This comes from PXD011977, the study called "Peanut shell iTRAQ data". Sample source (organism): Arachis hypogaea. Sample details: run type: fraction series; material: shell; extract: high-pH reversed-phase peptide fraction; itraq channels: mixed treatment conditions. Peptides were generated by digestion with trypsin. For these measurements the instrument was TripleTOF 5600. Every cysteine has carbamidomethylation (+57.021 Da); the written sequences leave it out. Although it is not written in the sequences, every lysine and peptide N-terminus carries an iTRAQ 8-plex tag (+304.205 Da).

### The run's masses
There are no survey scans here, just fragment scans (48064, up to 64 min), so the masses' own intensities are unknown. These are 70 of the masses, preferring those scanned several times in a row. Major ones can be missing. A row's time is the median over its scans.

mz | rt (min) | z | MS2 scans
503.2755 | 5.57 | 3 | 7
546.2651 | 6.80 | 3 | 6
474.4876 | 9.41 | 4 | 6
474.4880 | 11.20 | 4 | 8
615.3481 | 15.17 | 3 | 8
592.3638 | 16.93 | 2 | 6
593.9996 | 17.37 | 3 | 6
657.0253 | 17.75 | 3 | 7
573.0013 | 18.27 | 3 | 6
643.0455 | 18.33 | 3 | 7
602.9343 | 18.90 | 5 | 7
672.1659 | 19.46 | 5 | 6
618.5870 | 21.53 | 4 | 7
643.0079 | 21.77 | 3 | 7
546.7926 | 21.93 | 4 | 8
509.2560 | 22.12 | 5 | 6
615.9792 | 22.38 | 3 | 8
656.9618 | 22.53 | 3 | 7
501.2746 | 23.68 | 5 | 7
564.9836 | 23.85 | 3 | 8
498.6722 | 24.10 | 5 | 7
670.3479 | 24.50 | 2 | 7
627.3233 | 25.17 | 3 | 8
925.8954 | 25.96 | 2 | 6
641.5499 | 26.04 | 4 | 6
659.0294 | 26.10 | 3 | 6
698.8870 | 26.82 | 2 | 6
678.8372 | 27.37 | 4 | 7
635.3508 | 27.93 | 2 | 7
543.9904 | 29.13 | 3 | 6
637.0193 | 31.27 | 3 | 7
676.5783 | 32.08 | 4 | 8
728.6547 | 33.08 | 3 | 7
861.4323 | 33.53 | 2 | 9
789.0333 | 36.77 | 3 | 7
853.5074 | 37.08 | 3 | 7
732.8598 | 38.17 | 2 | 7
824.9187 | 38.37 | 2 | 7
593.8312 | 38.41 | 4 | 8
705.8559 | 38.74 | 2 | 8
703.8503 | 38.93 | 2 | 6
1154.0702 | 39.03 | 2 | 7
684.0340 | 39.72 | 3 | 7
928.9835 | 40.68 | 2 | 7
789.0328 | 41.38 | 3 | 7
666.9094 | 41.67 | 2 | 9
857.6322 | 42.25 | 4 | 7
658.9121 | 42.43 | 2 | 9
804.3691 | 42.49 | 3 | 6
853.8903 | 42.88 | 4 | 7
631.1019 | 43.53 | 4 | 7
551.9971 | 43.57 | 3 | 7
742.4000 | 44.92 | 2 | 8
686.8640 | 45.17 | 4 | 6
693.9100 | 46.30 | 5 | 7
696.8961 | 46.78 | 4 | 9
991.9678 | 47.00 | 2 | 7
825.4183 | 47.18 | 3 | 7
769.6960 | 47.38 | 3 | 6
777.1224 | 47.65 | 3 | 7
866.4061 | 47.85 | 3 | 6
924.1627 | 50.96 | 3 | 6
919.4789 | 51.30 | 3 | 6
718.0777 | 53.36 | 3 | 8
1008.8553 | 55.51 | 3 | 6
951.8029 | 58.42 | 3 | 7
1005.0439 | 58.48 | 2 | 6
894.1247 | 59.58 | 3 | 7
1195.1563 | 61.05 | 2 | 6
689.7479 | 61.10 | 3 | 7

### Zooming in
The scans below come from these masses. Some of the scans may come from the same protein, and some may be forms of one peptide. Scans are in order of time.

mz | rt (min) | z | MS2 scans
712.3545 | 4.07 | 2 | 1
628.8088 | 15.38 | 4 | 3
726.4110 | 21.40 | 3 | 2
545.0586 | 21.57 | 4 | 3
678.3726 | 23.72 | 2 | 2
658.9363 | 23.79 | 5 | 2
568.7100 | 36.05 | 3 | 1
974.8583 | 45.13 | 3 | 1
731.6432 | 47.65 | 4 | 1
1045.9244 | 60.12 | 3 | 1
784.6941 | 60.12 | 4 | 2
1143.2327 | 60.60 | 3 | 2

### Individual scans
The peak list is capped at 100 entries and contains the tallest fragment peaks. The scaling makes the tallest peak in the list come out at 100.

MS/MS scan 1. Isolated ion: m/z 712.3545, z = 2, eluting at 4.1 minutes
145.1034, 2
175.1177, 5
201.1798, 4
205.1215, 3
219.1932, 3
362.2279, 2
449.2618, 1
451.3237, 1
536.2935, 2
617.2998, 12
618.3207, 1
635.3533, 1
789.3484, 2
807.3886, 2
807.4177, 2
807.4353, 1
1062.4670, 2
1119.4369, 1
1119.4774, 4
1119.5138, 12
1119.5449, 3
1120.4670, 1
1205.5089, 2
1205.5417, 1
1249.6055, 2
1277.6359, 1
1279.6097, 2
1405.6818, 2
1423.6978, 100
Rank 1: GSSVGDAGGAADR (confidence 99%)
Protein: Cell division cycle protein 48 (Ahy_A08g039356, A0A445BWH0)
Assigned peaks: y1 (175.1177), b1 (362.2279), b2 (449.2618), b3 (536.2935), y7 (617.2998), b4 (635.3533), y9 (789.3484), b6 (807.4177), y12 (1062.4670), b12 (1249.6055), prec (1423.6978)

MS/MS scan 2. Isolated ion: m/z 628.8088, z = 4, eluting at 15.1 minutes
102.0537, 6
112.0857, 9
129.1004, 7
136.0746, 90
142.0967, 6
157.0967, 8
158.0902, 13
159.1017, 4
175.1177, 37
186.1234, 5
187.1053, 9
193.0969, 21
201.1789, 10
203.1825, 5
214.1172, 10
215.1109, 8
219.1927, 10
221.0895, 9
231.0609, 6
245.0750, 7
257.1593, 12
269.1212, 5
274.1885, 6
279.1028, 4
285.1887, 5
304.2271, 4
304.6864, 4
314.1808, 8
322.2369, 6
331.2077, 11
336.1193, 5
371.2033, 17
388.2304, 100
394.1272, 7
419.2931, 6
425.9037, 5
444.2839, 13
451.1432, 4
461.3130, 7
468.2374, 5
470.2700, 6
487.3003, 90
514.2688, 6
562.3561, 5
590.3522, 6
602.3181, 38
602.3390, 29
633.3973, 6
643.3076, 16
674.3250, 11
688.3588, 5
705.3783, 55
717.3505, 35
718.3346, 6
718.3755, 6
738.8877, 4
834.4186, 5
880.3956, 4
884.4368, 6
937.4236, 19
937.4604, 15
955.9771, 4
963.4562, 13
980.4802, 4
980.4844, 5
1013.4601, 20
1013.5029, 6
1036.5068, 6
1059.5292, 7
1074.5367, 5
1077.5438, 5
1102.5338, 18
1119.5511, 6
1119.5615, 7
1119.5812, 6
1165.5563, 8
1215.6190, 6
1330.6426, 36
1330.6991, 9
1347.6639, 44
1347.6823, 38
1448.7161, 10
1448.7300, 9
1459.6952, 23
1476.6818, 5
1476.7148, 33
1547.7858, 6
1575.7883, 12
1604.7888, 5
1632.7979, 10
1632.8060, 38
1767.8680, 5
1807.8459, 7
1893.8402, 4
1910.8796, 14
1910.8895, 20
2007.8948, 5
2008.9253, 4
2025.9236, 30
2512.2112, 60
Rank 1: REDEERLDEVGYDDVGGVR (confidence 99%)
Protein: Cell division cycle protein 48 (Ahy_A08g039356, A0A445BWH0)
Assigned peaks: imm(E) (102.0537), imm(R-NH3) (112.0857), internal-VG-CO (129.1004), imm(Y) (136.0746), internal-VG (157.0967), y1-NH3 (158.0902), y1 (175.1177), internal-GY-CO (193.0969), internal-VGG (214.1172), internal-GY (221.0895), internal-DD (231.0609), internal-ED (245.0750), y2-NH3 (257.1593), y2 (274.1885), y3-NH3 (314.1808), y3 (331.2077), internal-GYD (336.1193), y4-NH3 (371.2033), y4 (388.2304), internal-GYDD (451.1432), b1 (461.3130), y5-NH3 (470.2700), y5 (487.3003), a2 (562.3561), b2 (590.3522), y6 (602.3181), b3-NH3 (688.3588), b3 (705.3783), y7 (717.3505), b4 (834.4186), y9 (937.4236), b5 (963.4562), b14 2+ (1013.4601), y10 (1036.5068), b6-NH3 (1102.5338), b6 (1119.5615), y11 (1165.5563), b7-NH3 (1215.6190), b8-NH3 (1330.6426), b8 (1347.6823), a9 (1448.7161), b9-NH3 (1459.6952), b9 (1476.7148), a10 (1547.7858), b10 (1575.7883), b11 (1632.8060), y16 (1807.8459), b13-NH3 (1893.8402), b13 (1910.8895), b14-H2O (2007.8948), b14-NH3 (2008.9253), b14 (2025.9236), prec (2512.2112)

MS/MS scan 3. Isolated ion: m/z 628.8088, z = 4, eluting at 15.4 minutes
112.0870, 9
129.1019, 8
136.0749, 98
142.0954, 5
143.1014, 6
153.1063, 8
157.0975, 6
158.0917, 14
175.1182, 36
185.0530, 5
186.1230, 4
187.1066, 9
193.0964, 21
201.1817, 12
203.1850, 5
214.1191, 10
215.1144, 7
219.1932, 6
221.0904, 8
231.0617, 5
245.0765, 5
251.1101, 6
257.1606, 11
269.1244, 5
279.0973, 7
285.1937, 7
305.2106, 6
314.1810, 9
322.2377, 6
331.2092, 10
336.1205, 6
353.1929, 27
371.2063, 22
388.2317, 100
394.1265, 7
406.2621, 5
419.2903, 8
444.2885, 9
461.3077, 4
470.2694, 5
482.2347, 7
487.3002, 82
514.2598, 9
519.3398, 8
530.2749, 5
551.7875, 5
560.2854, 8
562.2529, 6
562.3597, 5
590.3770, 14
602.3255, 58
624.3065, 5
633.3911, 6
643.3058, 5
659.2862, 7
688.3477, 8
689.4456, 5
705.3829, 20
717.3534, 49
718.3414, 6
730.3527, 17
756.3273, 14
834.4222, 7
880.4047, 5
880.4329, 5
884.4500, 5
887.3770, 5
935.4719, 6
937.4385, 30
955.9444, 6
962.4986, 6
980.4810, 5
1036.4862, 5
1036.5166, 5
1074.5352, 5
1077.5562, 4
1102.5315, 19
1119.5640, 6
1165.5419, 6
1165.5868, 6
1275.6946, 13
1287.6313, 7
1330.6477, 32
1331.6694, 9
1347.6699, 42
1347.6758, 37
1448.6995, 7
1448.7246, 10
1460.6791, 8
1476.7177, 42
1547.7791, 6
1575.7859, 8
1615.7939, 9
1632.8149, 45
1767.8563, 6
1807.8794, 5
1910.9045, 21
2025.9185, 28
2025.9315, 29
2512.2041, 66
Same precursor as scan 2 and at about the same time. Recurring here: scan 2's y4, y5, y6, y7, y9, y10, y11 and y16.
Rank 1: REDEERLDEVGYDDVGGVR (confidence 99%)
Protein: Cell division cycle protein 48 (Ahy_A08g039356, A0A445BWH0)
Assigned peaks: imm(R-NH3) (112.0870), internal-VG-CO (129.1019), imm(Y) (136.0749), internal-VG (157.0975), y1-NH3 (158.0917), y1 (175.1182), internal-GY-CO (193.0964), internal-VGG (214.1191), internal-GY (221.0904), internal-DD (231.0617), internal-ED (245.0765), y2-NH3 (257.1606), internal-YD (279.0973), intact tag (305.2106), y3-NH3 (314.1810), y3 (331.2092), internal-GYD (336.1205), b3 2+ (353.1929), y4-NH3 (371.2063), y4 (388.2317), b1 (461.3077), y5-NH3 (470.2694), b5 2+ (482.2347), y5 (487.3002), internal-ERLD (514.2598), b6 2+ (560.2854), a2 (562.3597), y6 (602.3255), prec-H2O 4+ (624.3065), b3-NH3 (688.3477), b3 (705.3829), y7 (717.3534), b9-NH3 2+ (730.3527), b4 (834.4222), y8 (880.4047), y9 (937.4385), b13 2+ (955.9444), y10 (1036.5166), b6-NH3 (1102.5315), b6 (1119.5640), y11 (1165.5419), b8-NH3 (1330.6477), b8 (1347.6758), a9 (1448.7246), b9 (1476.7177), b10 (1575.7859), b11-NH3 (1615.7939), b11 (1632.8149), y16 (1807.8794), b13 (1910.9045), b14 (2025.9315), prec (2512.2041)

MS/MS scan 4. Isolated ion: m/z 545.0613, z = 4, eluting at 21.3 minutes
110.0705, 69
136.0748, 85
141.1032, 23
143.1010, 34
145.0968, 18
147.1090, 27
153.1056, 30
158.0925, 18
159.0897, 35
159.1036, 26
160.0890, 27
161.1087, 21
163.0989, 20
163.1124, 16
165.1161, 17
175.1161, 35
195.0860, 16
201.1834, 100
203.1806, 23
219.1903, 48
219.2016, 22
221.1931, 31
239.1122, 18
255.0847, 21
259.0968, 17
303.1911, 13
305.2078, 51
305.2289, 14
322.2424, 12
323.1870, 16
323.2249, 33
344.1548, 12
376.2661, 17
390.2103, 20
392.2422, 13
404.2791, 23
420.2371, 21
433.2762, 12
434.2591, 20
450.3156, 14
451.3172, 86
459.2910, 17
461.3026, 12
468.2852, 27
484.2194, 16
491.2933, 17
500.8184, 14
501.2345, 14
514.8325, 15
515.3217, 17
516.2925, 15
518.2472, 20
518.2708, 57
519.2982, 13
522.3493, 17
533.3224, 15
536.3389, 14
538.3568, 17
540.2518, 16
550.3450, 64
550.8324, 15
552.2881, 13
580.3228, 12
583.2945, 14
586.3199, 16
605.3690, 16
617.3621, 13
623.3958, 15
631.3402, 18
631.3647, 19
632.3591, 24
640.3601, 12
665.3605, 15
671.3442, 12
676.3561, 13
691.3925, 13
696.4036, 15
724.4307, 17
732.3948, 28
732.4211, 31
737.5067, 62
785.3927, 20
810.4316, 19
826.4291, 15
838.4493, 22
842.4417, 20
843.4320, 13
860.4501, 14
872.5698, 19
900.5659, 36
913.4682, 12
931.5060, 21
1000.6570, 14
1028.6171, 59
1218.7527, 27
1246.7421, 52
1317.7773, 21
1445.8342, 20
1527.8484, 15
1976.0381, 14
Rank 1: KYQAFAQTLQQSR (confidence 99%)
Protein: Cell division cycle protein 48 (Ahy_A08g039356, A0A445BWH0)
Assigned peaks: imm(Y) (136.0748), y1-NH3 (158.0925), y1 (175.1161), internal-QQS (344.1548), y3 (390.2103), y4-NH3 (501.2345), y4 (518.2708), b4 2+ (550.3450), y5 (631.3402), y6 (732.3948), b1 (737.5067), y7-H2O (842.4417), y7-NH3 (843.4320), y7 (860.4501), a2 (872.5698), b2 (900.5659), y8-H2O (913.4682), y8 (931.5060), a3 (1000.6570), b3 (1028.6171), b5 (1246.7421), b6 (1317.7773), b7 (1445.8342)

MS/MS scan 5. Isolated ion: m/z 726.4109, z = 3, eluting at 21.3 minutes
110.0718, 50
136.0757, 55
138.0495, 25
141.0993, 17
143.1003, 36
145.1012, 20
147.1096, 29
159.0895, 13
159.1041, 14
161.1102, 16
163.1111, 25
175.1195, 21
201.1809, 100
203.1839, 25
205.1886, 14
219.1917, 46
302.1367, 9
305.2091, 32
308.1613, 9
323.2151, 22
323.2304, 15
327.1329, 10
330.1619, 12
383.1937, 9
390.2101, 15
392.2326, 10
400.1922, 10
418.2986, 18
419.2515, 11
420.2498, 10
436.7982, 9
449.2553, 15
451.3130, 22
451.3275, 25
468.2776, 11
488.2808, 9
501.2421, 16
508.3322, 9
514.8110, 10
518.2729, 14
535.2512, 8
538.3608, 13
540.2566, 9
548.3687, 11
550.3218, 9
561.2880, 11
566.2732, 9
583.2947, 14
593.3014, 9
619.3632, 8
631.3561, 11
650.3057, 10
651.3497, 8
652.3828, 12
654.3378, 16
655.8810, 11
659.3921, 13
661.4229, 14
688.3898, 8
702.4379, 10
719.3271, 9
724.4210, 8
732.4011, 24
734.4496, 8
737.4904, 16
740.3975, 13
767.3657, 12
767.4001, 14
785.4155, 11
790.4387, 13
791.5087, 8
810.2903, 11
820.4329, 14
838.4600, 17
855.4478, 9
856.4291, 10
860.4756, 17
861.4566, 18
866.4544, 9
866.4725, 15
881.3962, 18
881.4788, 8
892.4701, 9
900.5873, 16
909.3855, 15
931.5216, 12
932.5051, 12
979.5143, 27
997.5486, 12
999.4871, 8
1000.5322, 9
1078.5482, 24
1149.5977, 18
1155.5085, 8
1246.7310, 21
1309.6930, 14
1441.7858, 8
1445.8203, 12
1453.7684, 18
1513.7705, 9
Same neutral mass as scan 4, at another charge and at about the same time. The peaks in common include that scan's b5, b7, y1, y3, y4 and y6.
Rank 1: KYQAFAQTLQQSR (confidence 98%)
Protein: Cell division cycle protein 48 (Ahy_A08g039356, A0A445BWH0)
Assigned peaks: imm(Y) (136.0757), y1 (175.1195), y3 (390.2101), y4-NH3 (501.2421), b3 2+ (514.8110), y4 (518.2729), y5 (631.3561), b6 2+ (659.3921), y6 (732.4011), y7 (860.4756), b2 (900.5873), y9 (1078.5482), y10 (1149.5977), b5 (1246.7310), b7 (1445.8203)

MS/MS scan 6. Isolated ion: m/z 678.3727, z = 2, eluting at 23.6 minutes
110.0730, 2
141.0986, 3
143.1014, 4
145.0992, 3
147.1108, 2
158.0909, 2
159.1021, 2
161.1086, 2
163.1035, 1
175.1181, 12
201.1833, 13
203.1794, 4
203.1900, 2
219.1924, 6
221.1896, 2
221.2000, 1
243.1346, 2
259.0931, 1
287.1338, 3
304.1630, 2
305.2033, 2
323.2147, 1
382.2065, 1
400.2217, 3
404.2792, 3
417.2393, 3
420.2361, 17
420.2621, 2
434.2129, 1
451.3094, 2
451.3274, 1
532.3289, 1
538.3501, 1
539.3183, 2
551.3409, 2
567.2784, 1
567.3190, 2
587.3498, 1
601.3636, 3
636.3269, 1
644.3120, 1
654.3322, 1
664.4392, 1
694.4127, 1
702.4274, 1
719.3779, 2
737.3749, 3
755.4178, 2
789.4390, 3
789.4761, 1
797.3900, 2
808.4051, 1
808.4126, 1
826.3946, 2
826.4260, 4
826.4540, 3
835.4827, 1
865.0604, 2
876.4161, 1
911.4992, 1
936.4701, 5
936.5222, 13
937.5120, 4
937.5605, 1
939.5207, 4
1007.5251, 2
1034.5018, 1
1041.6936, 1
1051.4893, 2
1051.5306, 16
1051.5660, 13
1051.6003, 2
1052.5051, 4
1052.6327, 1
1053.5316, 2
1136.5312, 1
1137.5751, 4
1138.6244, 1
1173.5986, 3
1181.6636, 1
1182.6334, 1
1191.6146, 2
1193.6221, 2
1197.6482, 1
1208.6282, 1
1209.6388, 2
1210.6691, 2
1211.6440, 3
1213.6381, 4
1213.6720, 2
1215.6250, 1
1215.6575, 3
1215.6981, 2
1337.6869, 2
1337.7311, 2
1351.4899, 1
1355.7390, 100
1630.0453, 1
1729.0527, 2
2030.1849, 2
Rank 1: DFSTAILER (confidence 99%)
Protein: a variant or close relative of Cell division cycle protein 48 (Ahy_A08g039356, A0A445BWH0)
Assigned peaks: y1-NH3 (158.0909), y1 (175.1181), y2-NH3 (287.1338), y2 (304.1630), y3-NH3 (400.2217), y3 (417.2393), b1 (420.2361), a2 (539.3183), b2 (567.3190), y5 (601.3636), b3-H2O (636.3269), b3 (654.3322), y6 (702.4274), b4-H2O (737.3749), y7 (789.4390), b5-H2O (808.4126), b5 (826.4260), y8 (936.5222), b6 (939.5207), prec (1355.7390)

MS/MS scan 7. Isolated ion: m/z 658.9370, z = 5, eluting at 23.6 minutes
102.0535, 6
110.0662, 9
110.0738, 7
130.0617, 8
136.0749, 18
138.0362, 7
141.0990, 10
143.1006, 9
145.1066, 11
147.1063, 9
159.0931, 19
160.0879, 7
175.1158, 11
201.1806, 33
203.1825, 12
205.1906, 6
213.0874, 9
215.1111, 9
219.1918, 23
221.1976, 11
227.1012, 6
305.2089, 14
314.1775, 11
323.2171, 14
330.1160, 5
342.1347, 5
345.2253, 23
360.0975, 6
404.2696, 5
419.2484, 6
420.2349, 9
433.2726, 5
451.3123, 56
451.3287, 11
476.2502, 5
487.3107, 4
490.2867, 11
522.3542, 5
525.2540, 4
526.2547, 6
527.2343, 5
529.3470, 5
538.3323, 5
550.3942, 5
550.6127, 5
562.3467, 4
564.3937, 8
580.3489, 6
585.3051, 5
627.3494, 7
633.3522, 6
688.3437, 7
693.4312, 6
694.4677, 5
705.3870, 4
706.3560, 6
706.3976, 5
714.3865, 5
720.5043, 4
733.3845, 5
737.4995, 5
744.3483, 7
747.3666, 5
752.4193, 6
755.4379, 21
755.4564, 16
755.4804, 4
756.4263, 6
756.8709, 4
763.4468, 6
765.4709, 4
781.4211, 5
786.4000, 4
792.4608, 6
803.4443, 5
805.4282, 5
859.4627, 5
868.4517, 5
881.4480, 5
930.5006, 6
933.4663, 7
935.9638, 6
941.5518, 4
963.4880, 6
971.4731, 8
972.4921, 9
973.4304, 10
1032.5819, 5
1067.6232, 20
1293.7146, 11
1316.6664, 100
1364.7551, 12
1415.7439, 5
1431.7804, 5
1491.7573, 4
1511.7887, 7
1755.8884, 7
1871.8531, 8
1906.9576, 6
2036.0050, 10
Rank 1: KSENPEAM(+15.99)DEDVVDDEVAEIK (confidence 99%)
Protein: Cell division cycle protein 48 (Ahy_A08g039356, A0A445BWH0)
Assigned peaks: imm(E) (102.0535), intact tag (305.2089), b2-NH3 2+ (404.2696), y1 (451.3123), y2 (564.3937), y3 (693.4312), b1 (737.4995), y13-H2O 2+ (881.4480), b11 2+ (935.9638), b4 (1067.6232), b6 (1293.7146), b7 (1364.7551), b8 (1511.7887), b10 (1755.8884)

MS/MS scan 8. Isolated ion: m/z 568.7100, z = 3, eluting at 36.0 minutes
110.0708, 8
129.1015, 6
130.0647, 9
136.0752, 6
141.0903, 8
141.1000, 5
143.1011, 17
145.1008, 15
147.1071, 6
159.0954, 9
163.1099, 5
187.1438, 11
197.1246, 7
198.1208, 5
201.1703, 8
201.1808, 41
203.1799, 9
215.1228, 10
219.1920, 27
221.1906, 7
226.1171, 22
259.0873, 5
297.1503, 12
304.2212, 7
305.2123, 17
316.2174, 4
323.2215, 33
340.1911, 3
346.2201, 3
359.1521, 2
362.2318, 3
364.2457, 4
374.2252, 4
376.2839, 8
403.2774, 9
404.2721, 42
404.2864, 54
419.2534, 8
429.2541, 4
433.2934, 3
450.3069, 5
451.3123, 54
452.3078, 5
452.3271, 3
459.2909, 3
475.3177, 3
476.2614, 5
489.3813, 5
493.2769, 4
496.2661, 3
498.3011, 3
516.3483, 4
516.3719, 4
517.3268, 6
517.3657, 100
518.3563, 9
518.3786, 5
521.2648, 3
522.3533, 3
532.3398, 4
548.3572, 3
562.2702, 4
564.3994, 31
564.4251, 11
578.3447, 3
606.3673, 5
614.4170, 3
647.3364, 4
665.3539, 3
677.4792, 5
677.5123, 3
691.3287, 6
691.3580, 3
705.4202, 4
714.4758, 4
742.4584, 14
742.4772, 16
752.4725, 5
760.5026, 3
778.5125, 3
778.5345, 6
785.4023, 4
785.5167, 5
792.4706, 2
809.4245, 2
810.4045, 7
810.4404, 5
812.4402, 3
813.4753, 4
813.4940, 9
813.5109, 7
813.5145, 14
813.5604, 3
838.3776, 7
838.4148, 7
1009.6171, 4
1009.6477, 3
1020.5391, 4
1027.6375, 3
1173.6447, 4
Rank 1: VLPQALTLIK (confidence 99%)
Protein: Cullin-associated NEDD8-dissociated protein 1 (Ahy_A01g000611, A0A445EL13)
Assigned peaks: intact tag (305.2123), y7 3+ (364.2457), a1 (376.2839), b1 (404.2864), y1 (451.3123), b2 (517.3657), y2 (564.3994), b3 (614.4170), y3 (677.4792), b4 (742.4772), y4 (778.5345), a5 (785.5167), b5 (813.5145), b7-H2O (1009.6477), b7 (1027.6375)

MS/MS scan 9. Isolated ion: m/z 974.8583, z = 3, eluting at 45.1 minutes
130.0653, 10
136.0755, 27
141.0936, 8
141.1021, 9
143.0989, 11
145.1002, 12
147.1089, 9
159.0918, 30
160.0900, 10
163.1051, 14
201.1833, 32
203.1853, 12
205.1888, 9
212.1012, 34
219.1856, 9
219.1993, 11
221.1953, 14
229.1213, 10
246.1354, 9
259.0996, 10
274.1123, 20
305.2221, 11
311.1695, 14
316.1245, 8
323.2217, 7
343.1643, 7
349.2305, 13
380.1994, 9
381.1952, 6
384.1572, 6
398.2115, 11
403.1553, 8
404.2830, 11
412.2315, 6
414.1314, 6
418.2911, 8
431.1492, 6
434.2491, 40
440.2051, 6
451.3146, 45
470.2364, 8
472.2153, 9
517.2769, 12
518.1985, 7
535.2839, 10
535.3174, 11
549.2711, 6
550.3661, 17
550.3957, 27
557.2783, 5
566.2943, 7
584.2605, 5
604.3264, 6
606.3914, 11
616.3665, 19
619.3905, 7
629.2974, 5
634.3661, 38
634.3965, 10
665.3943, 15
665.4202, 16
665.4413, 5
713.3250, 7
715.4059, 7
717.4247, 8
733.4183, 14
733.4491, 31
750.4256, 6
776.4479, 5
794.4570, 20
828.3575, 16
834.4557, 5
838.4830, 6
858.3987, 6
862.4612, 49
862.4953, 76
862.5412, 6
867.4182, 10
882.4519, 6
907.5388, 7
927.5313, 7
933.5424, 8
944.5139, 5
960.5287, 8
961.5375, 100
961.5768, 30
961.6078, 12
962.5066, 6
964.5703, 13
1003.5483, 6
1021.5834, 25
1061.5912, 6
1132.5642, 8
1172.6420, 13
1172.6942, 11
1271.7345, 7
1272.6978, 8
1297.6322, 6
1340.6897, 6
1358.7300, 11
Rank 1: ETVVEVPNVSWEDIGGLEN(+0.98)VK (confidence 99%)
Protein: Cell division cycle protein 48 (Ahy_A08g039356, A0A445BWH0)
Assigned peaks: imm(W) (159.0918), internal-VPN (311.1695), internal-DIGG (343.1643), b1 (434.2491), y1 (451.3146), y2 (550.3957), b3-H2O (616.3665), b3 (634.3661), y3 (665.4202), internal-PNVSWE (713.3250), b4 (733.4491), y4-H2O (776.4479), y4 (794.4570), b5 (862.4953), y5 (907.5388), b6 (961.5375), y6 (964.5703), y7 (1021.5834), b8 (1172.6420), b9 (1271.7345), b10 (1358.7300)

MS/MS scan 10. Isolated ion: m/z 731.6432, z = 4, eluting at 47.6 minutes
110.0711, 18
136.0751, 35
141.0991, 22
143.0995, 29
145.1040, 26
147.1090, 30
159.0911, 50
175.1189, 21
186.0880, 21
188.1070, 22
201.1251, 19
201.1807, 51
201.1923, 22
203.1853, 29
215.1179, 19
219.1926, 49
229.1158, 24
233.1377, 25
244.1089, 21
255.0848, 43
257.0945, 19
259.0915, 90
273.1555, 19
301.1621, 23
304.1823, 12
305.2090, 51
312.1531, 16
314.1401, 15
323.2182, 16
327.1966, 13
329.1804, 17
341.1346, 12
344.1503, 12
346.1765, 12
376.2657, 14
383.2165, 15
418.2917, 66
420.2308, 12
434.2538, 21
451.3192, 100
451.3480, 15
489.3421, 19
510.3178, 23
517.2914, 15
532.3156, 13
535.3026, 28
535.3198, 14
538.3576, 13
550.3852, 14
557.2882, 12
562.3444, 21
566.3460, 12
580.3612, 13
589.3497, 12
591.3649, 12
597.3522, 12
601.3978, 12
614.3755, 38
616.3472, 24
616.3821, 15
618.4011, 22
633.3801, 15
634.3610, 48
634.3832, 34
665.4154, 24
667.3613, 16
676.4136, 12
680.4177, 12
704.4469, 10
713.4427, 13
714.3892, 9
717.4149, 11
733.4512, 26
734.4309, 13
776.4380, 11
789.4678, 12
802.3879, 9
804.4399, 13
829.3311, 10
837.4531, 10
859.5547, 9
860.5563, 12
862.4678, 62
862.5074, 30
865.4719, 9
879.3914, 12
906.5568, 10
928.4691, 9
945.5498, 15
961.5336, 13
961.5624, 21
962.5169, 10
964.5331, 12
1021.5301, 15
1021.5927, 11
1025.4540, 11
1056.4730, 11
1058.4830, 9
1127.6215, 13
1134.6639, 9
Rank 1: ETVVEVPNVSWEDIGGLEN(+0.98)VK at M+1 (confidence 90%)
Protein: Cell division cycle protein 48 (Ahy_A08g039356, A0A445BWH0)
Assigned peaks: imm(W) (159.0911), b1 (434.2538), y1 (451.3192), b2-H2O (517.2914), b2 (535.3026), y2 (550.3852), y9-H2O 2+ (616.3472), b3 (634.3610), y3 (665.4154), b4 (733.4512), y4-H2O (776.4380), b5 (862.4678), b6 (961.5624), y7 (1021.5927), y8 (1134.6639)

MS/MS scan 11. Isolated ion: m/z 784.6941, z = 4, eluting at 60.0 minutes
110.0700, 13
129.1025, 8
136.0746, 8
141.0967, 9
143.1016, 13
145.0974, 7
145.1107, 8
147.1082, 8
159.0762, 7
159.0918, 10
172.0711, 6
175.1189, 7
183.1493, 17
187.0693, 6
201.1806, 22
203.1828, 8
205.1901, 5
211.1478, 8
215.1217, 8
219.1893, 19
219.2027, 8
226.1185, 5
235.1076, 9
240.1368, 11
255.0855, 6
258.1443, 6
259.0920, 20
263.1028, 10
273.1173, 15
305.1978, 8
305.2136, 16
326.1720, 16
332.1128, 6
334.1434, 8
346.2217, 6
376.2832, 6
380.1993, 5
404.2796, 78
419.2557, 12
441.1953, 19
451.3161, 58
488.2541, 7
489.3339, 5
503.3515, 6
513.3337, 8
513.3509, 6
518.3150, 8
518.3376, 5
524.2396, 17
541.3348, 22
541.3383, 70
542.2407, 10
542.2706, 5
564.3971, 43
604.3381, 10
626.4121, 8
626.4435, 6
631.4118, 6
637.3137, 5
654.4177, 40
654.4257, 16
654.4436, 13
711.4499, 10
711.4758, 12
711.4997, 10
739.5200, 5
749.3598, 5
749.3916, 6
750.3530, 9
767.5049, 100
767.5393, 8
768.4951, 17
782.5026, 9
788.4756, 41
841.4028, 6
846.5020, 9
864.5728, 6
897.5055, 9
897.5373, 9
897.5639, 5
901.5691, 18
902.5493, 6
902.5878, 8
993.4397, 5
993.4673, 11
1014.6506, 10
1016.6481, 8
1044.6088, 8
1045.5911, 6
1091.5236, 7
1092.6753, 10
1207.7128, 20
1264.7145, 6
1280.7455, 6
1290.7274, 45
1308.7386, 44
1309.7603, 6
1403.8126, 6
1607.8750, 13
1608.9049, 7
Rank 1: VHILPIDDTIEGVTGNLFDAFLK (confidence 99%)
Protein: Cell division cycle protein 48 (Ahy_A08g039356, A0A445BWH0)
Assigned peaks: imm(H) (110.0700), internal-TG (159.0762), internal-GN (172.0711), internal-EG (187.0693), internal-FD-CO (235.1076), internal-GVT (258.1443), internal-FD (263.1028), internal-TGN (273.1173), intact tag (305.2136), internal-PID (326.1720), a1 (376.2832), b1 (404.2796), internal-PIDD (441.1953), y1 (451.3161), b6 2+ (489.3339), a2 (513.3509), b2 (541.3383), y2 (564.3971), b3 (654.4257), y3 (711.4758), b4 (767.5049), y4 (782.5026), b5 (864.5728), y5 (897.5373), y6 (1044.6088), b7 (1092.6753), b8 (1207.7128), a9 (1280.7455), b9-H2O (1290.7274), b9 (1308.7386), b10-H2O (1403.8126), b12 (1607.8750)

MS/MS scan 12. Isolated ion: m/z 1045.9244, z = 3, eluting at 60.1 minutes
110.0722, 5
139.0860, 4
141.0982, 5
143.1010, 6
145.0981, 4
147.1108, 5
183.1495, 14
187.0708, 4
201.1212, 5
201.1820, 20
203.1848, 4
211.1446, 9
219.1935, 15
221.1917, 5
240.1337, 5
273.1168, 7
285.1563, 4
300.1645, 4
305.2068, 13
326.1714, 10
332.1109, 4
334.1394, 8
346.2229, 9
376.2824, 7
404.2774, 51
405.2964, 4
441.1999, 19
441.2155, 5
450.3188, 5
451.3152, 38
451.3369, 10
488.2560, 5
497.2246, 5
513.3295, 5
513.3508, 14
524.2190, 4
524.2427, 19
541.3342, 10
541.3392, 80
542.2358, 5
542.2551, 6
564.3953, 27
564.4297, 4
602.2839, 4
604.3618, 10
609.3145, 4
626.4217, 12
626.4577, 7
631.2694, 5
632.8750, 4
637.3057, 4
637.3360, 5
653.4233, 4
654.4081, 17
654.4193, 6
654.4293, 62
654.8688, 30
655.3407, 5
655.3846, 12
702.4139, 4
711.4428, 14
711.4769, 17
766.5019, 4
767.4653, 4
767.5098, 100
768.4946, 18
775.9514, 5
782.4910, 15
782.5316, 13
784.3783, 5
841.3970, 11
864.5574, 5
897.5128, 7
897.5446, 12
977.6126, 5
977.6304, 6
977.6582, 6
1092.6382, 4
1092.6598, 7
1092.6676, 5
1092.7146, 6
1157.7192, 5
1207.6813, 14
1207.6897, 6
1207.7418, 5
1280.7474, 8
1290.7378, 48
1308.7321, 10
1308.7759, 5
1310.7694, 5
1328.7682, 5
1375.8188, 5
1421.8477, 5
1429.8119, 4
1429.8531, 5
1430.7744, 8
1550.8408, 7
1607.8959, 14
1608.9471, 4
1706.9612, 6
Same neutral mass as scan 11, at another charge and at about the same time. Shared peaks include scan 11's b7, b8, b9, b12, y1, y2, y3 and y5.
Rank 1: VHILPIDDTIEGVTGNLFDAFLK (confidence 99%)
Protein: Cell division cycle protein 48 (Ahy_A08g039356, A0A445BWH0)
Assigned peaks: imm(H) (110.0722), internal-LP-CO (183.1495), internal-EG (187.0708), internal-VT (201.1212), internal-LP (211.1446), internal-TGN (273.1168), internal-GNL (285.1563), internal-PID (326.1714), internal-DDT (332.1109), internal-FDA (334.1394), a1 (376.2824), b1 (404.2774), internal-PIDD (441.1999), y1 (451.3152), a2 (513.3508), b2 (541.3392), y2 (564.3953), b8 2+ (604.3618), a3 (626.4217), b3 (654.4193), b9 2+ (654.8688), b10-H2O 2+ (702.4139), y3 (711.4769), b4 (767.5098), b11 2+ (775.9514), b5 (864.5574), y5 (897.5446), b6 (977.6582), b7 (1092.6676), b8 (1207.6897), a9 (1280.7474), b9-H2O (1290.7378), b9 (1308.7321), y9 (1328.7682), b10 (1421.8477), y10 (1429.8119), b12 (1607.8959), b13 (1706.9612)

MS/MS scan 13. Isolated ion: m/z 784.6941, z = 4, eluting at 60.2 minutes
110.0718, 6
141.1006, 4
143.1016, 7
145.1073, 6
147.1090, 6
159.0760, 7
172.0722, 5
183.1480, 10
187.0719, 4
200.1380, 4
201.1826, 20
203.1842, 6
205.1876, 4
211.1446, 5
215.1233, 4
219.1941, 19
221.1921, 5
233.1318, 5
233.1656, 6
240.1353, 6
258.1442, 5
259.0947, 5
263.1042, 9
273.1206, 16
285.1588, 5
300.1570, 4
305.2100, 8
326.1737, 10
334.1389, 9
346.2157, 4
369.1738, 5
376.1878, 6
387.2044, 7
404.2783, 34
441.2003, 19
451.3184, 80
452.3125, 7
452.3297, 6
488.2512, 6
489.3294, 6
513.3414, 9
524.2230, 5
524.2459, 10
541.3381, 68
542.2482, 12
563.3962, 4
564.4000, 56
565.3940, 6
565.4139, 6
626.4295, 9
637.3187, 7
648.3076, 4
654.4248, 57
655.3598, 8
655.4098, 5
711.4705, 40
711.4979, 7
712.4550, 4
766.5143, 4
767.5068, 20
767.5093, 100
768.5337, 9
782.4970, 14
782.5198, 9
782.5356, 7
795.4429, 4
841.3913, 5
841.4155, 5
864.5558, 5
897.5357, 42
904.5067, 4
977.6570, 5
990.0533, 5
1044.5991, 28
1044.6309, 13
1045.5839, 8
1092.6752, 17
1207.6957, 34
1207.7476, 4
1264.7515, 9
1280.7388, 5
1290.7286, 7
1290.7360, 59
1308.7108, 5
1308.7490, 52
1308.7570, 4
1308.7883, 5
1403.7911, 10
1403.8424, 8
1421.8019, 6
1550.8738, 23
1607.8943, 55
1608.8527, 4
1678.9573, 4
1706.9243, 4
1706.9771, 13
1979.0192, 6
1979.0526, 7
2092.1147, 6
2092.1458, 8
Same precursor as scan 11 and at about the same time. The peaks in common include that scan's b9, b12, y1, y2, y3, y4, y5 and y6.
Rank 1: VHILPIDDTIEGVTGNLFDAFLK (confidence 99%)
Protein: Cell division cycle protein 48 (Ahy_A08g039356, A0A445BWH0)
Assigned peaks: imm(H) (110.0718), internal-TG (159.0760), internal-GN (172.0722), internal-LP-CO (183.1480), internal-EG (187.0719), internal-LP (211.1446), internal-GVT-H2O (240.1353), internal-GVT (258.1442), internal-FD (263.1042), internal-TGN (273.1206), internal-IEG (300.1570), intact tag (305.2100), internal-PID (326.1737), internal-FDA (334.1389), internal-LFD (376.1878), b1 (404.2783), internal-PIDD (441.2003), y1 (451.3184), b6 2+ (489.3294), a2 (513.3414), b2 (541.3381), internal-PIDDT (542.2482), y2 (564.4000), a3 (626.4295), b3 (654.4248), y3 (711.4705), b4 (767.5093), y4 (782.4970), b12-H2O 2+ (795.4429), b5 (864.5558), y5 (897.5357), b14 2+ (904.5067), b6 (977.6570), b16 2+ (990.0533), y6 (1044.5991), b7 (1092.6752), b8 (1207.6957), b9-H2O (1290.7360), b9 (1308.7490), b10-H2O (1403.8424), b11 (1550.8738), b12 (1607.8943), a13 (1678.9573), b13 (1706.9771), b16 (1979.0526), b17 (2092.1458)

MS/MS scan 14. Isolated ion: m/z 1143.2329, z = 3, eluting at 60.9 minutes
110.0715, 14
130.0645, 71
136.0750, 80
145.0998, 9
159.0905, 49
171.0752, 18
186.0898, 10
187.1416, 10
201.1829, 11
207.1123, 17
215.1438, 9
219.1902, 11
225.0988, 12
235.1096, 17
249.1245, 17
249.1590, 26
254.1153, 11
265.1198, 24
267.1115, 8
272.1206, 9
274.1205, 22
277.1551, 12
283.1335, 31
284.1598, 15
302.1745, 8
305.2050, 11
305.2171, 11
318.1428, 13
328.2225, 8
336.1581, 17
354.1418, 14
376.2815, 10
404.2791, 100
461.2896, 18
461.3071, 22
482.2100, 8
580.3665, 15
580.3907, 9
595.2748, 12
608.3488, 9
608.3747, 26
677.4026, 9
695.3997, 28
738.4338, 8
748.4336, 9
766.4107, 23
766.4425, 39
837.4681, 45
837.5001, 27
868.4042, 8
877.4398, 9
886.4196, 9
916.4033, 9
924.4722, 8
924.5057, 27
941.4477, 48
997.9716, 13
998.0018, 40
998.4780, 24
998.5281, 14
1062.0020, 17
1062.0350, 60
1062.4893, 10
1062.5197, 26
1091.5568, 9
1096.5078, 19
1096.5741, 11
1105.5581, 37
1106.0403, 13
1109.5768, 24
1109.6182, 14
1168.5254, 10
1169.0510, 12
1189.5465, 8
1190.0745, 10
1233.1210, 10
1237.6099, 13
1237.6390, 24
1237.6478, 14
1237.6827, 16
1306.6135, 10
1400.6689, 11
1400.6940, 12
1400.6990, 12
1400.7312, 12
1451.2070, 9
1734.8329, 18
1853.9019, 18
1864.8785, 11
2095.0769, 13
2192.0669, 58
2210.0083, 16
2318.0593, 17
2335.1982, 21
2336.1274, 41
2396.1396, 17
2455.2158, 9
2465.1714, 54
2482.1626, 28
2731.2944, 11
Rank 1: not identified

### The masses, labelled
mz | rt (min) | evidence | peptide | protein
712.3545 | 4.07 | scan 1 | GSSVGDAGGAADR | Cell division cycle protein 48 (A0A445BWH0)
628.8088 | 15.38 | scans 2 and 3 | REDEERLDEVGYDDVGGVR | Cell division cycle protein 48 (A0A445BWH0)
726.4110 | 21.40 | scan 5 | KYQAFAQTLQQSR | Cell division cycle protein 48 (A0A445BWH0)
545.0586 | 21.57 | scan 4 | KYQAFAQTLQQSR | Cell division cycle protein 48 (A0A445BWH0)
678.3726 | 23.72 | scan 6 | DFSTAILER | a variant or close relative of Cell division cycle protein 48 (A0A445BWH0)
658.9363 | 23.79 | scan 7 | KSENPEAM(+15.99)DEDVVDDEVAEIK | Cell division cycle protein 48 (A0A445BWH0)
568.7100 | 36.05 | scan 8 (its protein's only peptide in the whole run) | VLPQALTLIK | Cullin-associated NEDD8-dissociated protein 1 (A0A445EL13) (rests on one peptide)
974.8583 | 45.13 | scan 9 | ETVVEVPNVSWEDIGGLEN(+0.98)VK | Cell division cycle protein 48 (A0A445BWH0)
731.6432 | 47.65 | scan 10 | ETVVEVPNVSWEDIGGLEN(+0.98)VK at M+1 | Cell division cycle protein 48 (A0A445BWH0)
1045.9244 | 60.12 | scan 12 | VHILPIDDTIEGVTGNLFDAFLK | Cell division cycle protein 48 (A0A445BWH0)
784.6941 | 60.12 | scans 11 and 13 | VHILPIDDTIEGVTGNLFDAFLK | Cell division cycle protein 48 (A0A445BWH0)
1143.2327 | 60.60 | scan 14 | unassigned | -

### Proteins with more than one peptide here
- Scans 1, 2, 3, 4, 5, 6, 7, 9, 10, 11, 12 and 13: 7 peptides of Cell division cycle protein 48 (Ahy_A08g039356, A0A445BWH0) or of its close relatives.